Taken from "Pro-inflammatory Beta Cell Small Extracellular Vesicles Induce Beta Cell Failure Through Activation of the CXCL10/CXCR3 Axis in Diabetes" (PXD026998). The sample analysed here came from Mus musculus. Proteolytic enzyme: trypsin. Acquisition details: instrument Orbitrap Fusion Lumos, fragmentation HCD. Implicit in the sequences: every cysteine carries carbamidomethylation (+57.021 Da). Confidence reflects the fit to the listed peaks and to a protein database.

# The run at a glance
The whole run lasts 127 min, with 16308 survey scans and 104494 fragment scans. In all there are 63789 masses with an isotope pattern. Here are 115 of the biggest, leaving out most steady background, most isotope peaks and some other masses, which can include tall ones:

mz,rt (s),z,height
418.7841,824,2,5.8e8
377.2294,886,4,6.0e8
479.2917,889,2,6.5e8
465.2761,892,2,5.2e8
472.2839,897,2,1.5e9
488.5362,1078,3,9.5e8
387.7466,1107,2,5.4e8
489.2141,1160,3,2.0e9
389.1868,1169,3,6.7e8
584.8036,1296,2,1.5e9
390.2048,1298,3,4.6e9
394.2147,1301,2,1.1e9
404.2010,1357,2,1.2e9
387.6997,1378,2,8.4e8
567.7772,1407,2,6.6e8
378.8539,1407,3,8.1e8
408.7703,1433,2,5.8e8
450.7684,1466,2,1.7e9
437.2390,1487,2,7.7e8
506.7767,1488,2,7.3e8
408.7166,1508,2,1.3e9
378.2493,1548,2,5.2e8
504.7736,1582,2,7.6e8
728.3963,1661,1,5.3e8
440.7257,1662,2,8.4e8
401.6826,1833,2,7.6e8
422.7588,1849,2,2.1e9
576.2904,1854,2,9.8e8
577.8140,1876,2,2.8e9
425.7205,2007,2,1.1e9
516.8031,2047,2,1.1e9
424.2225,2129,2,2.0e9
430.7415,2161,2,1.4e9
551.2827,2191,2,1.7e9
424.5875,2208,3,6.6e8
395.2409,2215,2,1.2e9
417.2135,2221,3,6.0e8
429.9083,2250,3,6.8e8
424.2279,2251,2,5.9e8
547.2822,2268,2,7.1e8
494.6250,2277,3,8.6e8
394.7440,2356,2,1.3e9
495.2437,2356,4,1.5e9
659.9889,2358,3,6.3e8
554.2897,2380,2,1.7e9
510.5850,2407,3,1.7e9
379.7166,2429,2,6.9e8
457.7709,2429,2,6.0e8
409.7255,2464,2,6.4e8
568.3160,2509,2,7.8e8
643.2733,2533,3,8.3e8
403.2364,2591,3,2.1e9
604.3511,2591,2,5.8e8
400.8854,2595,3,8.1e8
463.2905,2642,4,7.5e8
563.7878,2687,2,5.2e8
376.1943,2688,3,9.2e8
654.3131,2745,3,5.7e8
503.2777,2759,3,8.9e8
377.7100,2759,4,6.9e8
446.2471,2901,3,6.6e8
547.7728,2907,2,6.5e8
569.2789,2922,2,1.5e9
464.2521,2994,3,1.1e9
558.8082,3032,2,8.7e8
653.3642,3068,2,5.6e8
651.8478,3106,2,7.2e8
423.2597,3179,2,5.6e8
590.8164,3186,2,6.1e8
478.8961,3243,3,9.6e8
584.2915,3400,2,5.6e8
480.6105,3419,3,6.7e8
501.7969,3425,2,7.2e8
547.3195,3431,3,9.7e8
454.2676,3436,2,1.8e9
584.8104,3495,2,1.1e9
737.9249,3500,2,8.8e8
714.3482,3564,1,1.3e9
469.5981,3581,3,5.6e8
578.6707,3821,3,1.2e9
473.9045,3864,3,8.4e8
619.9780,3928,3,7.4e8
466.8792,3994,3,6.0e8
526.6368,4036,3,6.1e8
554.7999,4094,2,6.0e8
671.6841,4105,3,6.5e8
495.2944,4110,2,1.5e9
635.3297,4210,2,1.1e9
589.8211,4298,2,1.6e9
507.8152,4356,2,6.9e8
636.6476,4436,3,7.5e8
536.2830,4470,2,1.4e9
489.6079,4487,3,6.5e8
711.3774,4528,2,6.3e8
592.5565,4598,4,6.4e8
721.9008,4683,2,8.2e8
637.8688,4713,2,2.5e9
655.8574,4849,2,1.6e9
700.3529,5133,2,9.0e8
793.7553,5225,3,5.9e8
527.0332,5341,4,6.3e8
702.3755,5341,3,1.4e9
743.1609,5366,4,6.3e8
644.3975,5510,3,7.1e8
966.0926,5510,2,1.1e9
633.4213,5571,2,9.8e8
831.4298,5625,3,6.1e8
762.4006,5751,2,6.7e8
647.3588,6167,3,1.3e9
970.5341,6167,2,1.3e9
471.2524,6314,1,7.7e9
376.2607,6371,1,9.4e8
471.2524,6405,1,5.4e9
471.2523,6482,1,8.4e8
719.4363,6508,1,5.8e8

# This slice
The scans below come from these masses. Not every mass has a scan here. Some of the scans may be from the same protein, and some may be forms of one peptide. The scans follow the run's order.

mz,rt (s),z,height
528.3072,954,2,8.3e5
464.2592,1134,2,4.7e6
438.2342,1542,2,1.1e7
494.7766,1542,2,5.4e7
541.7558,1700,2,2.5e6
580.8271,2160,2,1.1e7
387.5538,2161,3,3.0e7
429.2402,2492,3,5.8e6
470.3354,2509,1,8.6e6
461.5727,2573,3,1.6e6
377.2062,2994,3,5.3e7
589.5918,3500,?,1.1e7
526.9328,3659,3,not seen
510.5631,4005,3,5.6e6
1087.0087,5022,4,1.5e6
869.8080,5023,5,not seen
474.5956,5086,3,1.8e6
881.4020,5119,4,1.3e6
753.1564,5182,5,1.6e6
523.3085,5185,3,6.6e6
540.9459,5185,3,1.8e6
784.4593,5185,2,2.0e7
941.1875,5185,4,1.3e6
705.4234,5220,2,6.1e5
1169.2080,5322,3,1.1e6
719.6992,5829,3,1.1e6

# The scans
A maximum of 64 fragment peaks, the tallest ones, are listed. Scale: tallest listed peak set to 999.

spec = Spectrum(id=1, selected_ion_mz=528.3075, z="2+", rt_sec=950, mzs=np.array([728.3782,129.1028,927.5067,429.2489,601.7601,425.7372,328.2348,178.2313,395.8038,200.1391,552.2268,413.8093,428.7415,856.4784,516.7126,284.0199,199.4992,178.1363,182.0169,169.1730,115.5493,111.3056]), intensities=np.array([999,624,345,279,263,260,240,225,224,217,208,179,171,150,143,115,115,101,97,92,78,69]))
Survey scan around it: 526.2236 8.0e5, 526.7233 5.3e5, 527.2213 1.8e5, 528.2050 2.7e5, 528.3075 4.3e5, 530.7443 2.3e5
Peak assignments: 429.2489: y4, 728.3782: y7, 856.4784: y8, 428.7415: y8^2, 927.5067: y9, 200.1391: b2, 328.2348: b3, 129.1028: y1-H2O
Possible sequences:
#1 KAKPAMPQGK, probability 0.90

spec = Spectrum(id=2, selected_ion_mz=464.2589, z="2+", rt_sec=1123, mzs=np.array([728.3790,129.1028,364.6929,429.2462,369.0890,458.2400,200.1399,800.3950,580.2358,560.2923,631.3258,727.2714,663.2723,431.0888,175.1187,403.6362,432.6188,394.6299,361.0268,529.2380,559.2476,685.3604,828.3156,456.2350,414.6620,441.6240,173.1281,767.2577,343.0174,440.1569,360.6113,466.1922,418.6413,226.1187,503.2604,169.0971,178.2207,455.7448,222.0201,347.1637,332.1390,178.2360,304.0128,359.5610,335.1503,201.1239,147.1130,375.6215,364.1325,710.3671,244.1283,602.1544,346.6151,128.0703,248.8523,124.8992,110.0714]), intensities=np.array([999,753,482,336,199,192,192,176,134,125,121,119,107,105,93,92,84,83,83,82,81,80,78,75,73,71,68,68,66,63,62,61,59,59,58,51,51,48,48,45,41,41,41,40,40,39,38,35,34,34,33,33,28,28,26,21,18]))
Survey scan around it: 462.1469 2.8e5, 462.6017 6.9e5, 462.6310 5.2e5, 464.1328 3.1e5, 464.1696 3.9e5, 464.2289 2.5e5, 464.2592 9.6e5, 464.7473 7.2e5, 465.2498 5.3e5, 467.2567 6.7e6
Compared with scan 1, this peptide measures about 128.10 Da lighter. Recurring here: scan 1's y4 and y7. Shifted by that mass, divided by the ion's charge: that scan's b3 to 200.1399 (b2 here), y8^2 to 364.6929 (y7^2 here).
Peak assignments: 147.1130: y1, 429.2462: y4, 560.2923: y5, 631.3258: y6, 728.3790: y7, 364.6929: y7^2, 200.1399: b2, 129.1028: y1-H2O, 455.7448: precursor-NH3^2
Possible sequences:
#1 AKPAMPQGK, probability 0.85
Apparently also in the isolation window: VTM[Oxidation]NMCR [z=2] - 175.1187: y1, 201.1239: b2, 335.1503: y2, 466.1922: y3, 580.2358: y4, 727.2714: y5, 828.3156: y6

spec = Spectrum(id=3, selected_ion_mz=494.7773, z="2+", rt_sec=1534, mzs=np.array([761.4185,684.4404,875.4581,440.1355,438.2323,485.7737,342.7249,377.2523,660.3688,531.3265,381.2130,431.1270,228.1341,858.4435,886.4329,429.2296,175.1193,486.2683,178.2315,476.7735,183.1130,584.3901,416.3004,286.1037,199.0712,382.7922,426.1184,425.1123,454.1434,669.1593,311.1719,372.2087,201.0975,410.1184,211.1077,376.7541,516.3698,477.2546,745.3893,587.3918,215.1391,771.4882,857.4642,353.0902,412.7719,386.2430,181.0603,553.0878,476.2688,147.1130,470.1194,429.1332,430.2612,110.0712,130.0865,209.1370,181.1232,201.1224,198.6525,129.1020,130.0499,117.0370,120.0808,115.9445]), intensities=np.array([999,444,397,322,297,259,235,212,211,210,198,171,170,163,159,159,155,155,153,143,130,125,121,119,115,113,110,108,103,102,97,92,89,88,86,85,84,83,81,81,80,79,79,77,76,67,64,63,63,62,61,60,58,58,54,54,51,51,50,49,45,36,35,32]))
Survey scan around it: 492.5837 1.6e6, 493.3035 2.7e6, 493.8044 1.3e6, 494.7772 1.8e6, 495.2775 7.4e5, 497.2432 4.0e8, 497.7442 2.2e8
Peak assignments: 175.1193: y1, 416.3004: y3, 531.3265: y4, 660.3688: y5, 761.4185: y6, 381.2130: y6^2, 875.4581: y7, 438.2323: y7^2, 228.1341: b2, 372.2087: y6-H2O^2, 858.4435: y7-NH3, 429.2296: y7-H2O^2, 211.1077: b2-NH3, 311.1719: b3-H2O, 485.7737: precursor-H2O^2, 486.2683: precursor-NH3^2
Possible sequences:
#1 LNTEDIKR, probability 0.99

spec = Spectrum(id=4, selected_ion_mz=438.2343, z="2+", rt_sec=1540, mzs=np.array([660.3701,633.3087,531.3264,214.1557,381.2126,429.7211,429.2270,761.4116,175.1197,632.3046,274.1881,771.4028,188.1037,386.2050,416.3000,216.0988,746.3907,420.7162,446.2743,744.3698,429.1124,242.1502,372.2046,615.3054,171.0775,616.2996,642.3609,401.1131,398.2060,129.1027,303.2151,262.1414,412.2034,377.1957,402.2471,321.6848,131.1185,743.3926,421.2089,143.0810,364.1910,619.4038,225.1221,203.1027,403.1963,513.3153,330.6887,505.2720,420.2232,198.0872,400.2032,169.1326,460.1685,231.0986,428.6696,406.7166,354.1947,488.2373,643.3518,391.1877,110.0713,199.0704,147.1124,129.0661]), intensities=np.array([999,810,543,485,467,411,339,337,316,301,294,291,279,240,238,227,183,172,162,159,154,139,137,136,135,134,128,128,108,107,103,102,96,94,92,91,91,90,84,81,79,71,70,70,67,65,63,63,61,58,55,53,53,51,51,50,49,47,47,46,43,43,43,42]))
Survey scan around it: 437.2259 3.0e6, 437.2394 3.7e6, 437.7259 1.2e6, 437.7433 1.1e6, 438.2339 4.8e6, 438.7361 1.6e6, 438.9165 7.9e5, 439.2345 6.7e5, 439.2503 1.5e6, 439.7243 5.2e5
Against scan 3, the neutral mass is about 113.09 Da lighter. The two peak together, so the shorter may have broken off the longer in the ion source. Recurring here: that scan's y1, y3, y4, y5, y6 and y6^2.
Peak assignments: 175.1197: y1, 303.2151: y2, 416.3000: y3, 531.3264: y4, 660.3701: y5, 330.6887: y5^2, 761.4116: y6, 381.2126: y6^2, 216.0988: b2, 460.1685: b4, 513.3153: y4-H2O, 642.3609: y5-H2O, 321.6848: y5-H2O^2, 372.2046: y6-H2O^2, 198.0872: b2-H2O, 199.0704: b2-NH3, 188.1037: a2, 429.2270: precursor-H2O^2, 429.7211: precursor-NH3^2, 203.1027: internal-TE-CO, 231.0986: internal-TE
Possible sequences:
#1 NTEDIKR, probability 0.99

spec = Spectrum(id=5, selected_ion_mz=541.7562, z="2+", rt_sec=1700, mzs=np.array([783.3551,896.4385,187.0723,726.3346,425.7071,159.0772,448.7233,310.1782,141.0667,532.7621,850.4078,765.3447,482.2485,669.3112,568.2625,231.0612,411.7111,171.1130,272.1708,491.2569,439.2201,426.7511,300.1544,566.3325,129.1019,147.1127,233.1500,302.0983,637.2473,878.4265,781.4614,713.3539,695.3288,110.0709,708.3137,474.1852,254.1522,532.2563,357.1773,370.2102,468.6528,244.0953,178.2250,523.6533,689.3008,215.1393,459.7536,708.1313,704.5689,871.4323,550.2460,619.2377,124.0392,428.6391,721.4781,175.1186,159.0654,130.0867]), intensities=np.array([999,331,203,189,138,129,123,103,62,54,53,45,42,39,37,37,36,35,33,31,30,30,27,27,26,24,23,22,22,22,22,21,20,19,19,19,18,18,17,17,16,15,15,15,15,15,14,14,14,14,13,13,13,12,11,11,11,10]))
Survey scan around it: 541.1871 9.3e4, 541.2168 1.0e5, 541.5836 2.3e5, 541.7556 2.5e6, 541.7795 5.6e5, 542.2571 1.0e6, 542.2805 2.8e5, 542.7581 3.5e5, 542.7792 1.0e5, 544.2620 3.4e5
Peak assignments: 147.1127: y1, 310.1782: y2, 439.2201: y3, 568.2625: y4, 669.3112: y5, 726.3346: y6, 783.3551: y7, 896.4385: y8, 448.7233: y8^2, 187.0723: b2, 300.1544: b3, 357.1773: b4, 129.1019: y1-H2O, 130.0867: y1-NH3, 550.2460: y4-H2O, 765.3447: y7-H2O, 878.4265: y8-H2O, 159.0772: a2, 171.1130: internal-IG
Possible sequences:
#1 GEIGGTEEYK, probability 0.99

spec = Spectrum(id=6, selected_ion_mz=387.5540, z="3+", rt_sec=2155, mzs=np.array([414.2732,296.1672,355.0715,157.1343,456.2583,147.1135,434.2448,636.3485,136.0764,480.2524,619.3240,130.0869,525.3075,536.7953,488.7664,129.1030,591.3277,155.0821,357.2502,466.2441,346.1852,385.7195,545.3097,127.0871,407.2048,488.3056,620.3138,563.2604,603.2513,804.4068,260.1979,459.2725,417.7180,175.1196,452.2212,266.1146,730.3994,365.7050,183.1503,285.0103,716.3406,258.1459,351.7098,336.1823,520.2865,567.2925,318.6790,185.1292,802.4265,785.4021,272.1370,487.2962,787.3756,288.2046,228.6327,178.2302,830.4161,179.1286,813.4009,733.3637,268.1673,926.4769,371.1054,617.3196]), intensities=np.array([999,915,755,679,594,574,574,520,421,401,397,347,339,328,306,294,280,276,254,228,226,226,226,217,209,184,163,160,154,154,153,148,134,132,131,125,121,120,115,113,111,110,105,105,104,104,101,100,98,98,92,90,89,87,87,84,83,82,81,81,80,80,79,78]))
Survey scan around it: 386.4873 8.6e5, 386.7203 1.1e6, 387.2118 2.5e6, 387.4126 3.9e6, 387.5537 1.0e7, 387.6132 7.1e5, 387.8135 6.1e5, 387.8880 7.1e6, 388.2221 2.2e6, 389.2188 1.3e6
Peak assignments: 147.1135: y1, 260.1979: y2, 357.2502: y3, 179.1286: y3^2, 414.2732: y4, 488.7664: y8^2, 545.3097: y9^2, 185.1292: b2, 456.2583: b4, 228.6327: b4^2, 619.3240: b5, 804.4068: b7, 129.1030: y1-H2O, 130.0869: y1-NH3, 525.3075: y5-NH3, 480.2524: y8-NH3^2, 536.7953: y9-NH3^2, 787.3756: b7-NH3, 157.1343: a2, 591.3277: a5, 127.0871: internal-GP-CO, 155.0821: internal-GP, 268.1673: internal-GPL, 272.1370: internal-RD, 563.2604: internal-RDYQ, 136.0764: immonium Y
Possible sequences:
#1 AIRDYQGPLK, probability 0.99

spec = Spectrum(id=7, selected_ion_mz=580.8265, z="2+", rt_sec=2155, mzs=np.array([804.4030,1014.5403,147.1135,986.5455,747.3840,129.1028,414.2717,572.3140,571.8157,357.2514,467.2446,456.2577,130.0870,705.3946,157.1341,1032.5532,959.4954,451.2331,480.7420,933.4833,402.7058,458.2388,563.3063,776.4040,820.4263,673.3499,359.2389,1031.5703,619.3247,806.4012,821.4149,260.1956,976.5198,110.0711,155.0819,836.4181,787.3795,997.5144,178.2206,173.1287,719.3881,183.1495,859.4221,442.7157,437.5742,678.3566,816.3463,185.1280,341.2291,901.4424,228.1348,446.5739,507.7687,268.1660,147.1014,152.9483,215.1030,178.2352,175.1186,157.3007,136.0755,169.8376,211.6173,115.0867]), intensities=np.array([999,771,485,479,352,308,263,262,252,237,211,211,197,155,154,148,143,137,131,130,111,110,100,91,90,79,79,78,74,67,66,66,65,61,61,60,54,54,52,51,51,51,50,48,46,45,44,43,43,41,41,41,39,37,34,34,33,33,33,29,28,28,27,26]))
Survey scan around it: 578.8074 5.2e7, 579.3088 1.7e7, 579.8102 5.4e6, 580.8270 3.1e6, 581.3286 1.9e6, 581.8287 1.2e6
The same neutral mass as scan 6, at another charge and at about the same time. The peaks in common include that scan's b2, b4, b5, b7, y1, y2, y3 and y4.
Peak assignments: 147.1135: y1, 260.1956: y2, 357.2514: y3, 414.2717: y4, 705.3946: y6, 820.4263: y7, 976.5198: y8, 185.1280: b2, 341.2291: b3, 456.2577: b4, 619.3247: b5, 747.3840: b6, 804.4030: b7, 402.7058: b7^2, 901.4424: b8, 451.2331: b8^2, 1014.5403: b9, 507.7687: b9^2, 129.1028: y1-H2O, 130.0870: y1-NH3, 959.4954: y8-NH3, 787.3795: b7-NH3, 442.7157: b8-NH3^2, 997.5144: b9-NH3, 157.1341: a2, 719.3881: a6, 776.4040: a7, 986.5455: a9, 571.8157: precursor-H2O^2, 572.3140: precursor-NH3^2, 155.0819: internal-GP, 268.1660: internal-GPL, 136.0755: immonium Y
Possible sequences:
#1 AIRDYQGPLK, probability 0.99

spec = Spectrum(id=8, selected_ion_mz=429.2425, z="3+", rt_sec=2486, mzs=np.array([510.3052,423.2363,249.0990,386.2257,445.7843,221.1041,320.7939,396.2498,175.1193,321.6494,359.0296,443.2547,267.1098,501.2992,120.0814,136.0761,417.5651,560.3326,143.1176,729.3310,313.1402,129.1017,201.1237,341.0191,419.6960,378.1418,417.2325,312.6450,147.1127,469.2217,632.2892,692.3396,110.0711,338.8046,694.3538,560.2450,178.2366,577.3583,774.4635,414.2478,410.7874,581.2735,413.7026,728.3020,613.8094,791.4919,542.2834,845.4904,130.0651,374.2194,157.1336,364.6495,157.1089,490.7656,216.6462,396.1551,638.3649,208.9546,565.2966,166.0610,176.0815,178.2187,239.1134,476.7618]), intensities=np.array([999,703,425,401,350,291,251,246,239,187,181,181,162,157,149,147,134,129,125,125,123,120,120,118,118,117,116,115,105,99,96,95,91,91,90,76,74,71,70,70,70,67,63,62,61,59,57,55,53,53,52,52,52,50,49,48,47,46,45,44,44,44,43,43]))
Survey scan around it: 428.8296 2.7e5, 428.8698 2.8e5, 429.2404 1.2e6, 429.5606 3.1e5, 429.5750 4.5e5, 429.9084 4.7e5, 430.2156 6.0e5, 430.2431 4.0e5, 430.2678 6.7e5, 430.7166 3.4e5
Peak assignments: 175.1193: y1, 577.3583: y4, 791.4919: y6, 396.2498: y6^2, 445.7843: y7^2, 510.3052: y8^2, 386.2257: y9^3, 267.1098: b2, 396.1551: b3, 157.1089: y1-H2O, 560.3326: y4-NH3, 774.4635: y6-NH3, 501.2992: y8-H2O^2, 249.0990: b2-H2O, 378.1418: b3-H2O, 239.1134: a2, 423.2363: precursor-H2O^3, 201.1237: internal-VT, 443.2547: internal-EVTI, 110.0711: immonium H, 120.0814: immonium F
Possible sequences:
#1 EHEVTIFVRR, probability 0.90

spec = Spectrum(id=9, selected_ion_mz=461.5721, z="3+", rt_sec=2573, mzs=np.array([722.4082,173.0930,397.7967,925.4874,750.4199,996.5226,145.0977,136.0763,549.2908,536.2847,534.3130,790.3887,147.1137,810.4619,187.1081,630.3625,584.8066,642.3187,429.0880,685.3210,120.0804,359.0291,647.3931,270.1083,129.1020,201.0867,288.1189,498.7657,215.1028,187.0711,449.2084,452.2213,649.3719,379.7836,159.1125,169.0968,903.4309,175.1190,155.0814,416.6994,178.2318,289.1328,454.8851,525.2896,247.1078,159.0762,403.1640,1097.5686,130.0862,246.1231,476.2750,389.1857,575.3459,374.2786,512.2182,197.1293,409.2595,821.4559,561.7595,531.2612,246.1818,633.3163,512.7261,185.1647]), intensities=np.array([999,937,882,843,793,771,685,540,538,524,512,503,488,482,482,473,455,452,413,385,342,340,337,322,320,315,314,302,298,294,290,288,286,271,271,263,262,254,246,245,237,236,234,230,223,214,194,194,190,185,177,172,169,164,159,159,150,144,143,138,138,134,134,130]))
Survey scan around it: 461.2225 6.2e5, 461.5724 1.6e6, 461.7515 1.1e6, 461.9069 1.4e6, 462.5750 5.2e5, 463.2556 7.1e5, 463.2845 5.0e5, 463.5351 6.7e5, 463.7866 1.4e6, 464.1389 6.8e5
Peak assignments: 147.1137: y1, 246.1818: y2, 374.2786: y3, 534.3130: y4, 647.3931: y5, 810.4619: y6, 925.4874: y7, 996.5226: y8, 498.7657: y8^2, 1097.5686: y9, 549.2908: y9^2, 584.8066: y10^2, 642.3187: y11^2, 215.1028: b2, 129.1020: y1-H2O, 130.0862: y1-NH3, 630.3625: y5-NH3, 633.3163: y11-H2O^2, 187.1081: a2, 270.1083: internal-DAT-H2O, 288.1189: internal-DAT, 136.0763: immonium Y
Possible sequences:
#1 VDATADYICKVK, probability 0.99

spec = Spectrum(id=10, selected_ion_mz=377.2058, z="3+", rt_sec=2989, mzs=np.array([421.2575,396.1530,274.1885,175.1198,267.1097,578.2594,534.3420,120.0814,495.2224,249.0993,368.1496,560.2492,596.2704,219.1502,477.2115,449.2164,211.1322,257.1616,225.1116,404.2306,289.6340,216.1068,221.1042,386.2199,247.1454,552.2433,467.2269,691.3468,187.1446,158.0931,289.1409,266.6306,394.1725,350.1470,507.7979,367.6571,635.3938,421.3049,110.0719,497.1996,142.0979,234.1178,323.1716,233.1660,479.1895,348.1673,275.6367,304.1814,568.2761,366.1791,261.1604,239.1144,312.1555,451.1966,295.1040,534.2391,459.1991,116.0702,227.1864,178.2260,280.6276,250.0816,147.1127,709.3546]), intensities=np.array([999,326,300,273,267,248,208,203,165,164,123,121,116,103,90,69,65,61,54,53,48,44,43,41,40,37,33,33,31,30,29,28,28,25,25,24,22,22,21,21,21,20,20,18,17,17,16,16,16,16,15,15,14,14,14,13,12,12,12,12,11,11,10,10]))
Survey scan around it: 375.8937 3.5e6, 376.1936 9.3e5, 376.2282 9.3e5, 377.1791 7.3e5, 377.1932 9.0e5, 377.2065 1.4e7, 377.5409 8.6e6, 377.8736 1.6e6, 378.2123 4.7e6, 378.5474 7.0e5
Relative to scan 8, the neutral mass is about 156.11 Da lighter. Recurring here: that scan's b2, b3 and y1. Shifted by that mass: scan 8's y4 to 421.2575 (y3 here), y6 to 635.3938 (y5 here).
Peak assignments: 175.1198: y1, 274.1885: y2, 421.2575: y3, 211.1322: y3^2, 534.3420: y4, 635.3938: y5, 267.1097: b2, 396.1530: b3, 495.2224: b4, 596.2704: b5, 709.3546: b6, 158.0931: y1-NH3, 257.1616: y2-NH3, 404.2306: y3-NH3, 249.0993: b2-H2O, 477.2115: b4-H2O, 578.2594: b5-H2O, 289.6340: b5-H2O^2, 691.3468: b6-H2O, 239.1144: a2, 467.2269: a4, 568.2761: a5, 219.1502: internal-FV-CO, 233.1660: internal-IF-CO, 247.1454: internal-FV, 261.1604: internal-IF, 348.1673: internal-HEV-H2O, 366.1791: internal-HEV, 110.0719: immonium H, 120.0814: immonium F
Possible sequences:
#1 EHEVTIFVR, probability 0.99

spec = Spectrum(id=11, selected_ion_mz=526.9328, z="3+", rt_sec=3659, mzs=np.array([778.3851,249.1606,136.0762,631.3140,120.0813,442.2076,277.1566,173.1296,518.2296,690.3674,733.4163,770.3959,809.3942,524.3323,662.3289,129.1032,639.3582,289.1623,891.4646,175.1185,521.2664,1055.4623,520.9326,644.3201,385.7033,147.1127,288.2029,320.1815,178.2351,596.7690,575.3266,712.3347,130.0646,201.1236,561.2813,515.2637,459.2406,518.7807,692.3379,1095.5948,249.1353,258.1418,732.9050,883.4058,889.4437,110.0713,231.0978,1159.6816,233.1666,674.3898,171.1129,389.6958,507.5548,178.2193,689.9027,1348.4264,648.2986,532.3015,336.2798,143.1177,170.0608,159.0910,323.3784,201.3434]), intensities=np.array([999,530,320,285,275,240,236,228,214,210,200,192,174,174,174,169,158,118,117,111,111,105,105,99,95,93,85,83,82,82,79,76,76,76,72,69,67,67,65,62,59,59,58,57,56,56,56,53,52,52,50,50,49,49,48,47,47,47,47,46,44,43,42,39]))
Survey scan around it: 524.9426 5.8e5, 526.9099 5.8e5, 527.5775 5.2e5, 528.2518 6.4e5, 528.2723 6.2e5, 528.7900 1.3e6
Peak assignments: 175.1185: y1, 288.2029: y2, 524.3323: y4, 639.3582: y5, 320.1815: y5^2, 770.3959: y6, 385.7033: y6^2, 459.2406: y7^2, 561.2813: b5, 662.3289: b6, 809.3942: b7, 1055.4623: b9, 596.7690: b10^2, 644.3201: b6-H2O, 520.9326: precursor-H2O^3, 521.2664: precursor-NH3^3, 110.0713: immonium H, 120.0813: immonium F, 136.0762: immonium Y
Possible sequences:
#1 RYPGSTFMDHVLR, probability 0.99

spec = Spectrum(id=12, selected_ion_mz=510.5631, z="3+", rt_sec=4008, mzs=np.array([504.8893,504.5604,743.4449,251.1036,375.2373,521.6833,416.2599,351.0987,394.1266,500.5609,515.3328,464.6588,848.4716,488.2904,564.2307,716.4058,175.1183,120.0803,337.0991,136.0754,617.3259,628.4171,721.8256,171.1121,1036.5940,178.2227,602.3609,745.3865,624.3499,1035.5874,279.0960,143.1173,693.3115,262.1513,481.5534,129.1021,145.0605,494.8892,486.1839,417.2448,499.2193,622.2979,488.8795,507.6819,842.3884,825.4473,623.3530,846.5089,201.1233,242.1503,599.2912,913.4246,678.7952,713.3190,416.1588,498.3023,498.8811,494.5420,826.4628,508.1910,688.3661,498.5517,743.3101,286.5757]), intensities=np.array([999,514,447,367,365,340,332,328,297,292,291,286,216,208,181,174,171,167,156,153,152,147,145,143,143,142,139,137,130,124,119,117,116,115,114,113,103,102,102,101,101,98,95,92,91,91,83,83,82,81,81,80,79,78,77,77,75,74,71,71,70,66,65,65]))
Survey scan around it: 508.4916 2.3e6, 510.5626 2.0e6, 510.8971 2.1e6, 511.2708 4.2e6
Peak assignments: 175.1183: y1, 262.1513: y2, 375.2373: y3, 602.3609: y5, 716.4058: y6, 599.2912: y10^2, 693.3115: y12^2, 721.8256: y13^2, 481.5534: y13^3, 145.0605: b2, 713.3190: y13-NH3^2, 504.5604: precursor-H2O^3, 504.8893: precursor-NH3^3
Possible sequences:
#1 SGGMSNELNNIISR + a calcium ion in place of two protons (+37.947 Da) (site open), probability 0.90

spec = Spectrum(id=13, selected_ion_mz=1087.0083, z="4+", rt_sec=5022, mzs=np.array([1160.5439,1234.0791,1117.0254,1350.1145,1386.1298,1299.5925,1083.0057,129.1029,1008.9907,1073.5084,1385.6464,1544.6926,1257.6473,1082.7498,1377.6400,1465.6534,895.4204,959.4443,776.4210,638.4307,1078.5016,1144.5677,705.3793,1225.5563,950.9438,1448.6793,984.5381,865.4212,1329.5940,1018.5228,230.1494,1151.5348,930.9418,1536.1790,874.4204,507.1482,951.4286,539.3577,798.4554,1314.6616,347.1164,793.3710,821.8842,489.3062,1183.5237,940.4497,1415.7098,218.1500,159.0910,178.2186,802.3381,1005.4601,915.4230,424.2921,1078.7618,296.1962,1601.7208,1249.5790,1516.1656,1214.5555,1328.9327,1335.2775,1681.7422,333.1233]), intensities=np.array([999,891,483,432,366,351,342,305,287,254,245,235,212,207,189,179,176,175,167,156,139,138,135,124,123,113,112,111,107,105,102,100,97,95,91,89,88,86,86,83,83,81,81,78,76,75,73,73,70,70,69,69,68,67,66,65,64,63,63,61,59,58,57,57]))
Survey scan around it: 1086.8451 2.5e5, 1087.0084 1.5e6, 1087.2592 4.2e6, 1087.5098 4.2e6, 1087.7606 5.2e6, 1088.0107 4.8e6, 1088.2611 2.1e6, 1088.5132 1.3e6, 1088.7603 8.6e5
Peak assignments: 218.1500: y2, 489.3062: y5, 705.3793: y7, 776.4210: y8, 1018.5228: y10, 1249.5790: y12, 1377.6400: y14, 1448.6793: y15, 793.3710: y16^2, 821.8842: y17^2, 895.4204: y18^2, 959.4443: y19^2, 1008.9907: y20^2, 1073.5084: y21^2, 1117.0254: y22^2, 1160.5439: y23^2, 1234.0791: y24^2, 1299.5925: y25^2, 1350.1145: y26^2, 1385.6464: y27^2, 1465.6534: y28^2, 1516.1656: y29^2, 1544.6926: y30^2, 539.3577: b5, 638.4307: b6, 798.4554: b7, 984.5381: b8, 1144.5677: b9, 1257.6473: b10, 1314.6616: b11, 1415.7098: b12, 874.4204: b15^2, 1214.5555: b21^2, 129.1029: y1-H2O, 950.9438: y19-NH3^2, 1151.5348: y23-H2O^2, 1225.5563: y24-NH3^2, 1536.1790: y30-NH3^2, 865.4212: b15-H2O^2, 930.9418: b16-H2O^2, 1082.7498: precursor-NH3^4, 230.1494: internal-TK, 296.1962: internal-PVV, 333.1233: internal-TCA, 347.1164: internal-CW, 424.2921: internal-KPVV, 507.1482: internal-CWC, 802.3381: internal-PVVCWC, 159.0910: immonium W, 1083.0057: precursor-NH3^4 13C
Possible sequences:
#1 LTKPVVCWCIGTCATMFSSEVQFGHAGACANQASETAVAK, probability 0.99

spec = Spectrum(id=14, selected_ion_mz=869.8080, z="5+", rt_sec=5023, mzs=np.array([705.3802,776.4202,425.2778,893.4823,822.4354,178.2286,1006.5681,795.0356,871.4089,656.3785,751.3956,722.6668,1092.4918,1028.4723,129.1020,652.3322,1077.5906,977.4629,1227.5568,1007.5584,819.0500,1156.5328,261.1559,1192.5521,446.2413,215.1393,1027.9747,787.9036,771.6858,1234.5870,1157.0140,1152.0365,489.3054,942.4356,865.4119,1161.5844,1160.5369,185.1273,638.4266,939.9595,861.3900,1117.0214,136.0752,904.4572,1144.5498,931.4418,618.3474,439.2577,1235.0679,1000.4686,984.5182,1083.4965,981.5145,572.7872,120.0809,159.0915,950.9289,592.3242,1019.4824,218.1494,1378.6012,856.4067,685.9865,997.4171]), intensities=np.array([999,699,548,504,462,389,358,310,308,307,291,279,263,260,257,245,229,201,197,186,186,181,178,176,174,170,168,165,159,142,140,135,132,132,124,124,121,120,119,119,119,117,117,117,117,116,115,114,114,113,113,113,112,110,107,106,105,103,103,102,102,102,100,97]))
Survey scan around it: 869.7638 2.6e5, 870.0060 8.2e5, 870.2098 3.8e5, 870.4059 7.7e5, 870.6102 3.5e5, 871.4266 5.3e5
The same neutral mass as scan 13, in a different charge state and at about the same time. The peaks in common include scan 13's b6, y2, y5, y7, y8, y22^2 and y23^2.
Peak assignments: 218.1494: y2, 489.3054: y5, 618.3474: y6, 705.3802: y7, 776.4202: y8, 1117.0214: y22^2, 1160.5369: y23^2, 215.1393: b2, 638.4266: b6, 572.7872: b9^2, 129.1020: y1-H2O, 950.9289: y19-NH3^2, 1000.4686: y20-NH3^2, 1152.0365: y23-NH3^2, 865.4119: b15-H2O^2, 931.4418: b16-NH3^2, 1156.5328: b20-NH3^2, 120.0809: immonium F, 159.0915: immonium W
Possible sequences:
#1 LTKPVVCWCIGTCATMFSSEVQFGHAGACANQASETAVAK, probability 0.90

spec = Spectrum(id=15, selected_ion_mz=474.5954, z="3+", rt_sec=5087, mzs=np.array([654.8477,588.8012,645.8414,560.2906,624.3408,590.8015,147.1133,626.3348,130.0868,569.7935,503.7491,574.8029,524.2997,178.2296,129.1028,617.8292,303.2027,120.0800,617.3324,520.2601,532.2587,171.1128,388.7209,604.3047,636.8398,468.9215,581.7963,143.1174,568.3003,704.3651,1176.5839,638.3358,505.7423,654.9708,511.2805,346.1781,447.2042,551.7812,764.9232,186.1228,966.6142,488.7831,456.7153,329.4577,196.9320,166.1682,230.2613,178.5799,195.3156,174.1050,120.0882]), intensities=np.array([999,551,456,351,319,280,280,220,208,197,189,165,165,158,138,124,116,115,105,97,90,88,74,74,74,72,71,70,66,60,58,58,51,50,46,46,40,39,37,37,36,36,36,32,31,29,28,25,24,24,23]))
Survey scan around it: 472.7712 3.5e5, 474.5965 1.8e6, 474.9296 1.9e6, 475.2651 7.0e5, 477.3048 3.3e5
Peak assignments: 147.1133: y1, 303.2027: y3, 520.2601: y10^2, 569.7935: y11^2, 626.3348: y12^2, 654.8477: y13^2, 171.1128: b2, 1176.5839: b12, 129.1028: y1-H2O, 130.0868: y1-NH3, 617.3324: y12-H2O^2, 617.8292: y12-NH3^2, 645.8414: y13-H2O^2, 143.1174: a2, 468.9215: precursor-NH3^3
Possible sequences:
#1 LGLVGVNLSLDGVK and a calcium ion in place of two protons (+37.947 Da), position not fixed by the fragments, probability 0.90

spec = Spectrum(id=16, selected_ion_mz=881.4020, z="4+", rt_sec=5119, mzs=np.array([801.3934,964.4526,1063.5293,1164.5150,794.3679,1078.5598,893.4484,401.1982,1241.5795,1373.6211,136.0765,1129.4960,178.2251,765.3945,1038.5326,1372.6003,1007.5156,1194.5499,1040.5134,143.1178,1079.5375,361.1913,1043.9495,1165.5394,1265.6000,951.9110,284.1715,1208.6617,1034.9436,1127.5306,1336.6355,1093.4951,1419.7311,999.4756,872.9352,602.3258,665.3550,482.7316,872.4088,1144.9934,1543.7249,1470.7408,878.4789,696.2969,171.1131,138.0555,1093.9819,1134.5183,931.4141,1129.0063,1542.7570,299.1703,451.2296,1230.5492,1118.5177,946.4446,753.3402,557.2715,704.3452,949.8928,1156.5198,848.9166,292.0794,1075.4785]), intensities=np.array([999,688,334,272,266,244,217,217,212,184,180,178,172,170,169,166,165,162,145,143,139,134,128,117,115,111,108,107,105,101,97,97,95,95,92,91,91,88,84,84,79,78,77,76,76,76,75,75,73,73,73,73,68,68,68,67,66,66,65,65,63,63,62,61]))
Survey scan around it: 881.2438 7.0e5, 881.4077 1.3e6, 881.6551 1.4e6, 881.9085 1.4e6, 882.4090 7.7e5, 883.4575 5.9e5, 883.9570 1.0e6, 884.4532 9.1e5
Peak assignments: 284.1715: y2, 557.2715: y5, 704.3452: y6, 801.3934: y7, 401.1982: y7^2, 964.4526: y8, 482.7316: y8^2, 1063.5293: y9, 1194.5499: y10, 1265.6000: y11, 1336.6355: y12, 171.1131: b2, 299.1703: b3, 1156.5198: b10, 951.9110: b16^2, 1043.9495: b18^2, 1093.4951: b19^2, 1129.0063: b20^2, 1164.5150: b21^2, 946.4446: y8-H2O, 1034.9436: b18-H2O^2, 143.1178: a2, 136.0765: immonium Y
Possible sequences:
#1 AVQGM[Oxidation]LDFDYVCSRDEPSVAAMVYPFTGDHK isolated at M+1, probability 0.90

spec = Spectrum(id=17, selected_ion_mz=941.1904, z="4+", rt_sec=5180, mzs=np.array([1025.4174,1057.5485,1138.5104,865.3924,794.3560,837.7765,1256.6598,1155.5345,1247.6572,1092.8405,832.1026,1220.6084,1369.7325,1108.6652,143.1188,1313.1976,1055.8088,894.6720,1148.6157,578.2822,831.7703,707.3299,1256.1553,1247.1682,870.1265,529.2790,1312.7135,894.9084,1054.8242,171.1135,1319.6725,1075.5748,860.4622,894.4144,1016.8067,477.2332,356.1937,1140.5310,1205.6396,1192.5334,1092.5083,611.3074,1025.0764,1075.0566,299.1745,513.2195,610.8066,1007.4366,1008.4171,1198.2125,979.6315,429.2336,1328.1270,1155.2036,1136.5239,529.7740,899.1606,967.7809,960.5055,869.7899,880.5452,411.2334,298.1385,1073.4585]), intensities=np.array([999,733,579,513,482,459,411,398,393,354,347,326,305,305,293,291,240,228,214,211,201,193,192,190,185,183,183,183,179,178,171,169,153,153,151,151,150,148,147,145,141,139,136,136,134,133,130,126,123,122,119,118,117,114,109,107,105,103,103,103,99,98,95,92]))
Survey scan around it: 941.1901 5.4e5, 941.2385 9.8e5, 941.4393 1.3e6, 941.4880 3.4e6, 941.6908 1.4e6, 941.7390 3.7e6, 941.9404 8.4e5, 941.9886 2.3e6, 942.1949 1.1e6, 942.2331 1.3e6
Peak assignments: 960.5055: y8, 1057.5485: y9, 529.2790: y9^2, 1220.6084: y10, 610.8066: y10^2, 1319.6725: y11, 707.3299: y19^3, 1054.8242: y27^3, 1092.5083: y28^3, 1155.2036: y30^3, 171.1135: b2, 299.1745: b3, 356.1937: b4, 143.1188: a2, 611.3074: y10^2 13C, 1092.8405: y28^3 13C, 1155.5345: y30^3 13C
Possible sequences:
#1 AVQGMLDFDYVCSRDEPSVAAMVYPFTGDHKQK, probability 0.90
Apparently also in the isolation window: DTVIKPLLVEPEGIEREETFNTLLCASETGGSEK [z=4] - 429.2336: b4, 477.2332: y5, 578.2822: y6, 794.3560: y8, 865.3924: y9, 1108.6652: b10, 1138.5104: y11

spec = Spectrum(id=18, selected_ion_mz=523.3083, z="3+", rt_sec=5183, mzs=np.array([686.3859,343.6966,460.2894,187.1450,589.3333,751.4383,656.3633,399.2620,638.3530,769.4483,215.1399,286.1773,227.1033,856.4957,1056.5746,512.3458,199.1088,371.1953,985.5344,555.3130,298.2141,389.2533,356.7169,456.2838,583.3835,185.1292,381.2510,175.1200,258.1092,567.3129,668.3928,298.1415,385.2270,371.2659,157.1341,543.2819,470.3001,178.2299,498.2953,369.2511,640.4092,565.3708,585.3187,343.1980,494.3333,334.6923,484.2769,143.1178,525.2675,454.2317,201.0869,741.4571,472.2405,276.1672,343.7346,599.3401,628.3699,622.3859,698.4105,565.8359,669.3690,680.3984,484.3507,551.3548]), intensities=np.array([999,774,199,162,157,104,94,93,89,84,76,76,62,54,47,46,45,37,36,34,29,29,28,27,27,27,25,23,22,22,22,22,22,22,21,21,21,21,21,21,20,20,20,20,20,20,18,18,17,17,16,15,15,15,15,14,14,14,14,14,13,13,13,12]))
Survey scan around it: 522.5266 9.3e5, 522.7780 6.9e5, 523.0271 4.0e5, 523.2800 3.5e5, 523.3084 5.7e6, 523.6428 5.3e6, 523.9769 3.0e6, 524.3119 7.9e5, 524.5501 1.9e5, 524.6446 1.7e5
Peak assignments: 175.1200: y1, 276.1672: y2, 389.2533: y3, 460.2894: y4, 589.3333: y5, 686.3859: y6, 343.6966: y6^2, 856.4957: y8, 985.5344: y9, 1056.5746: y10, 215.1399: b2, 286.1773: b3, 399.2620: b4, 512.3458: b5, 583.3835: b6, 769.4483: b8, 334.6923: y6-H2O^2, 668.3928: y13-H2O^2, 381.2510: b4-H2O, 494.3333: b5-H2O, 565.3708: b6-H2O, 751.4383: b8-H2O, 187.1450: a2, 371.2659: a4, 484.3507: a5, 741.4571: a8, 157.1341: internal-IA-CO, 185.1292: internal-IA, 199.1088: internal-PE-CO, 201.0869: internal-AE, 227.1033: internal-PE, 258.1092: internal-AEG, 298.1415: internal-PEA, 298.2141: internal-IAI, 369.2511: internal-AIIA, 371.1953: internal-IAEG
Possible sequences:
#1 TIAIIAEGIPEALTR, probability 0.99

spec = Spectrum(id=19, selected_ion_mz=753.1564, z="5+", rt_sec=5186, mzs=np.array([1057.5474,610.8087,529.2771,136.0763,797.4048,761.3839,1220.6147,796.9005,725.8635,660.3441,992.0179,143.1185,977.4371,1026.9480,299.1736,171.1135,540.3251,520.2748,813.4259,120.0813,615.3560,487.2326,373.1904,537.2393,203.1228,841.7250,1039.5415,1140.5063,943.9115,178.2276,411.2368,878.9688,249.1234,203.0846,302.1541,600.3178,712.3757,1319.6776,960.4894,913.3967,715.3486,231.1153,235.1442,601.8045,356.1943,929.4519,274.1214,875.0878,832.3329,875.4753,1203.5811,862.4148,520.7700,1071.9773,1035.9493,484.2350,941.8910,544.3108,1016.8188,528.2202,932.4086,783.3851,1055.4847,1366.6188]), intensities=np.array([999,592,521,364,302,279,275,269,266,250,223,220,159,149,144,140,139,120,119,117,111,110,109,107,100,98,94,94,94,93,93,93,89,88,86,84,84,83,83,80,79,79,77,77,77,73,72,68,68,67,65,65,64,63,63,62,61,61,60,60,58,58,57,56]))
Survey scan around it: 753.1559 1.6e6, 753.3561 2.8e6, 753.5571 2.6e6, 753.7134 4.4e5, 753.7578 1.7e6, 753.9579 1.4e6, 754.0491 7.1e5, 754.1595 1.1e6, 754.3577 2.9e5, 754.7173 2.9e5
The same neutral mass as scan 17, in a different charge state and at about the same time. The peaks in common include scan 17's b3, b4, y8, y9, y9^2, y10, y10^2 and y11.
Peak assignments: 540.3251: y4, 712.3757: y6, 813.4259: y7, 960.4894: y8, 1057.5474: y9, 529.2771: y9^2, 1220.6147: y10, 610.8087: y10^2, 1319.6776: y11, 660.3441: y11^2, 725.8635: y12^2, 761.3839: y13^2, 796.9005: y14^2, 841.7250: y22^3, 171.1135: b2, 299.1736: b3, 356.1943: b4, 487.2326: b5, 600.3178: b6, 715.3486: b7, 862.4148: b8, 977.4371: b9, 1140.5063: b10, 943.9115: b16^2, 1035.9493: b18^2, 1039.5415: y9-H2O, 520.2748: y9-H2O^2, 520.7700: y9-NH3^2, 1203.5811: y10-NH3, 601.8045: y10-H2O^2, 1026.9480: b18-H2O^2, 143.1185: a2, 203.0846: internal-AM, 203.1228: internal-MV-CO, 231.1153: internal-MV, 249.1234: internal-FT, 274.1214: internal-AAM, 302.1541: internal-GML, 373.1904: internal-VAAM, 120.0813: immonium F, 136.0763: immonium Y, 797.4048: y14^2 13C
Possible sequences:
#1 AVQGMLDFDYVCSRDEPSVAAMVYPFTGDHKQK, probability 0.99

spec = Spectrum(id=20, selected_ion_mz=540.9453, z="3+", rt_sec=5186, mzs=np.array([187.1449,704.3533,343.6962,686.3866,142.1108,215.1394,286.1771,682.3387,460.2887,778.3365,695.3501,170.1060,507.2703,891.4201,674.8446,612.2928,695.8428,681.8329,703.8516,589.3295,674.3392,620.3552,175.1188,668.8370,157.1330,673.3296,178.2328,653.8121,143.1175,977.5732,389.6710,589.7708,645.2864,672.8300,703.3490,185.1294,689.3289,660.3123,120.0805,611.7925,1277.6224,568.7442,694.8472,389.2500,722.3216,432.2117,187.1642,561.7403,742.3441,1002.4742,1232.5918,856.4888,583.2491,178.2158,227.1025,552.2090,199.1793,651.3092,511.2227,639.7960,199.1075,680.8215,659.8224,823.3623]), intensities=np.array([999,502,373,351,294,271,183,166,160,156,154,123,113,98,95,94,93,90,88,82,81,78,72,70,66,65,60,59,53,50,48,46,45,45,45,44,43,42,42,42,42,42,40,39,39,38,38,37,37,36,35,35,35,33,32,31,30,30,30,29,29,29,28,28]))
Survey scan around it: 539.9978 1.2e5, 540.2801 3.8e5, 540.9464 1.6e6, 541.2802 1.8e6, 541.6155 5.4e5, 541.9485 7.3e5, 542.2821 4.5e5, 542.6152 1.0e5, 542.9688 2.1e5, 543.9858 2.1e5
Against scan 18, the neutral mass is about 52.91 Da heavier. The peaks in common include that scan's b3, y1, y3, y4, y5, y6, y6^2 and y8.
Peak assignments: 175.1188: y1, 389.2500: y3, 460.2887: y4, 589.3295: y5, 686.3866: y6, 343.6962: y6^2, 856.4888: y8, 611.7925: y11^2, 703.8516: y13^2, 215.1394: b2, 286.1771: b3, 1232.5918: b12, 659.8224: y12-NH3^2, 694.8472: y13-H2O^2, 187.1449: a2, 157.1330: internal-IA-CO, 185.1294: internal-IA, 199.1075: internal-PE-CO, 227.1025: internal-PE
Possible sequences:
#1 TIAIIAEGIPEALTR with an iron(III) ion in place of three protons (+52.911 Da) (unlocalised), probability 0.90

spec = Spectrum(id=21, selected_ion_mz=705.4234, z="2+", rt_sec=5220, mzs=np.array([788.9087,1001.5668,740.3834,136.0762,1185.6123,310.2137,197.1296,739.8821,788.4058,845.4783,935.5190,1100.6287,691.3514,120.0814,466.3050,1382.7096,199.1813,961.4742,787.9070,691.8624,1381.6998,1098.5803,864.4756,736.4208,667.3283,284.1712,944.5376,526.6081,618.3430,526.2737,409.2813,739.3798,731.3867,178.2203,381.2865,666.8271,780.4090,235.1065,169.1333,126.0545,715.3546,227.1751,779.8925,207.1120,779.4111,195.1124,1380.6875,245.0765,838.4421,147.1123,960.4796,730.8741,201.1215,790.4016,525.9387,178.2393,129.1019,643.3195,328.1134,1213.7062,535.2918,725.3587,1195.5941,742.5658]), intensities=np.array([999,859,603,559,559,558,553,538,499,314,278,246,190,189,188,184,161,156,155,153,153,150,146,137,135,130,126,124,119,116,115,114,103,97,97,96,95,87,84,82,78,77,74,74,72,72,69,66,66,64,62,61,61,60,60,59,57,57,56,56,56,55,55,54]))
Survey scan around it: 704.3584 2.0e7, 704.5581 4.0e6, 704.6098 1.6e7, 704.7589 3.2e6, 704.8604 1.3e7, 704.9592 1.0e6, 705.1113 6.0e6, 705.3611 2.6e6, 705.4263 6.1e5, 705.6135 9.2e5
Peak assignments: 147.1123: y1, 618.3430: y6, 845.4783: y8, 944.5376: y9, 1001.5668: y10, 1100.6287: y11, 1213.7062: y12, 197.1296: b2, 310.2137: b3, 409.2813: b4, 466.3050: b5, 129.1019: y1-H2O, 169.1333: a2, 381.2865: a4
Possible sequences:
#1 [Delta:H(2)C(2)]-LGLVGVNLSLDGVK, probability 0.85

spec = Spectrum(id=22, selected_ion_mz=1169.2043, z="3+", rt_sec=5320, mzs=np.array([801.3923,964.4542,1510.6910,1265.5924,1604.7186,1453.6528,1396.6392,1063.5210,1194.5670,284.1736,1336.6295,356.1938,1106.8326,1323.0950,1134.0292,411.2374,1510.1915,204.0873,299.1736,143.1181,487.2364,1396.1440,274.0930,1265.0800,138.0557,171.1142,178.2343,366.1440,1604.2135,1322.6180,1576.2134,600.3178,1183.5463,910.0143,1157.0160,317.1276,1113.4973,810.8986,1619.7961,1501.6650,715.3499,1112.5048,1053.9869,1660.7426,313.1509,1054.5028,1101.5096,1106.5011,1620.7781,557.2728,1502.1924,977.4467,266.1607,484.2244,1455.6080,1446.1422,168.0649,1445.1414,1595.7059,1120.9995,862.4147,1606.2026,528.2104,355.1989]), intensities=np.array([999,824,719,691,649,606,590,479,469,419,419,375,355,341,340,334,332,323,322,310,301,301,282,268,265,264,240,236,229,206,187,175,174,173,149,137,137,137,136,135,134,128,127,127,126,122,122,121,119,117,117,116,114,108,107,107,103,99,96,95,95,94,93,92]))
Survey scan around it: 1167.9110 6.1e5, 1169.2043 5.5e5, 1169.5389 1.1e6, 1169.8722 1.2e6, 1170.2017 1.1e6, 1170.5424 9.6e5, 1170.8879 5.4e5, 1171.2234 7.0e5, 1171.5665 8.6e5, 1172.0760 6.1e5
Against scan 17, this peptide measures about 256.14 Da lighter. The peaks in common include that scan's b2, b3 and b4. Shifted by that mass: that scan's y9 to 801.3923 (y7 here), y10 to 964.4542 (y8 here), y11 to 1063.5210 (y9 here).
Peak assignments: 284.1736: y2, 557.2728: y5, 801.3923: y7, 964.4542: y8, 1063.5210: y9, 1194.5670: y10, 1265.5924: y11, 1336.6295: y12, 1619.7961: y15, 1053.9869: y19^2, 1134.0292: y20^2, 1183.5463: y21^2, 1265.0800: y22^2, 1322.6180: y23^2, 1396.1440: y24^2, 1453.6528: y25^2, 1510.1915: y26^2, 1604.2135: y28^2, 171.1142: b2, 299.1736: b3, 356.1938: b4, 487.2364: b5, 600.3178: b6, 715.3499: b7, 862.4147: b8, 977.4467: b9, 1120.9995: b20^2, 266.1607: y2-H2O, 1445.1414: y25-NH3^2, 1501.6650: y26-NH3^2, 1595.7059: y28-NH3^2, 1112.5048: b20-NH3^2, 143.1181: a2, 317.1276: internal-QGM, 355.1989: internal-PSVA, 1396.6392: y24^2 13C, 1510.6910: y26^2 13C, 1604.7186: y28^2 13C
Possible sequences:
#1 AVQGMLDFDYVCSRDEPSVAAMVYPFTGDHK, probability 0.99

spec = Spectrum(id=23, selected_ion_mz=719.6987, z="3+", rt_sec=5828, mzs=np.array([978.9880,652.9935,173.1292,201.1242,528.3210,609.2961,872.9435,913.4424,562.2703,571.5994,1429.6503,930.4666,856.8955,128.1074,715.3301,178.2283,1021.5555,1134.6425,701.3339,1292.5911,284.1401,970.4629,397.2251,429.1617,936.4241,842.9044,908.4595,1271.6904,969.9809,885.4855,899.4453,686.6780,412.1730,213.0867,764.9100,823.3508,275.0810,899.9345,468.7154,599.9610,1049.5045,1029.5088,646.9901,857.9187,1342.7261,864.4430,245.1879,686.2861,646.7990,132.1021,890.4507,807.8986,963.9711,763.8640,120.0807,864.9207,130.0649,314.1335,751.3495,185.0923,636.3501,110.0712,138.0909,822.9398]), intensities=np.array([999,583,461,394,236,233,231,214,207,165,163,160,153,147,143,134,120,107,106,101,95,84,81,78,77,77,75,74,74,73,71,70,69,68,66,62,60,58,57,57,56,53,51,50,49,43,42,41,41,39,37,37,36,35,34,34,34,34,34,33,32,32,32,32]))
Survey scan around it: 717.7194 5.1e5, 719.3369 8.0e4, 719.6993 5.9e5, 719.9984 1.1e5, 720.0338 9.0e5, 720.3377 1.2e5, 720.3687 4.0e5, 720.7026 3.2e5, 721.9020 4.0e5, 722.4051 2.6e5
Peak assignments: 132.1021: y1, 245.1879: y2, 528.3210: y4, 908.4595: y7, 1021.5555: y8, 1134.6425: y9, 1271.6904: y10, 636.3501: y10^2, 1342.7261: y11, 764.9100: y12^2, 872.9435: y14^2, 930.4666: y15^2, 978.9880: y16^2, 652.9935: y16^3, 1029.5088: y17^2, 686.6780: y17^3, 201.1242: b2, 890.4507: y7-H2O, 864.4430: y14-NH3^2, 969.9809: y16-H2O^2, 970.4629: y16-NH3^2, 173.1292: a2, 185.0923: internal-PD-CO, 213.0867: internal-PD, 284.1401: internal-PW, 314.1335: internal-TPD, 397.2251: internal-PWL, 429.1617: internal-PDTD, 110.0712: immonium H
Possible sequences:
#1 VTPDTDWAHLLQDHPWLL, probability 0.99

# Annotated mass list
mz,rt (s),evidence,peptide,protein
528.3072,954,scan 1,KAKPAMPQGK,Acly
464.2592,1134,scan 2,AKPAMPQGK,Acly
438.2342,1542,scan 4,NTEDIKR,Acly
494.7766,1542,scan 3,LNTEDIKR,Acly
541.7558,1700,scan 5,GEIGGTEEYK,Acly
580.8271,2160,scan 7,AIRDYQGPLK,Acly
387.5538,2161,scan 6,AIRDYQGPLK,Acly
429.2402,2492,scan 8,EHEVTIFVRR,Acly
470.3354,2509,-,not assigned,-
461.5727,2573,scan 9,VDATADYICKVK,Acly
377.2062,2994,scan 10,EHEVTIFVR,Acly
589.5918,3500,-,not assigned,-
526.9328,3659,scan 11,RYPGSTFMDHVLR,Acly
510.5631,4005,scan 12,SGGMSNELNNIISR + a calcium ion in place of two protons (+37.947 Da) (site open),Acly
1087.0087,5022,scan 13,LTKPVVCWCIGTCATMFSSEVQFGHAGACANQASETAVAK,Acly
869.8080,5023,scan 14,LTKPVVCWCIGTCATMFSSEVQFGHAGACANQASETAVAK,Acly
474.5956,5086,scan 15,LGLVGVNLSLDGVK + a calcium ion in place of two protons (+37.947 Da) (site open),Acly
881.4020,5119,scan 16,AVQGM[Oxidation]LDFDYVCSRDEPSVAAMVYPFTGDHK isolated at M+1,Acly
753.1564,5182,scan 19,AVQGMLDFDYVCSRDEPSVAAMVYPFTGDHKQK,Acly
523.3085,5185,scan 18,TIAIIAEGIPEALTR,Acly
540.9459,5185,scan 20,TIAIIAEGIPEALTR + an iron(III) ion in place of three protons (+52.911 Da) (site open),Acly
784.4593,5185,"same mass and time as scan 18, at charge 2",TIAIIAEGIPEALTR,Acly
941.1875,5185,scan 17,AVQGMLDFDYVCSRDEPSVAAMVYPFTGDHKQK,Acly
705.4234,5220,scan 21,[Delta:H(2)C(2)]-LGLVGVNLSLDGVK,Acly
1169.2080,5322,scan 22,AVQGMLDFDYVCSRDEPSVAAMVYPFTGDHK,Acly
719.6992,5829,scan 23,VTPDTDWAHLLQDHPWLL,Acly

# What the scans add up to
- Scans 1, 2, 3, 4, 5, 6, 7, 8, 9, 10, 11, 12, 13, 14, 15, 16, 17, 18, 19, 20, 21, 22 and 23: 17 peptides of ATP-citrate synthase (Acly, Q91V92). These scans cover residues 34-51, 69-82, 160-167, 221-232, 360-379, 469-478, 498-530, 583-597, 653-666, 681-693, 707-716 and 726-765 of its 1091 residues.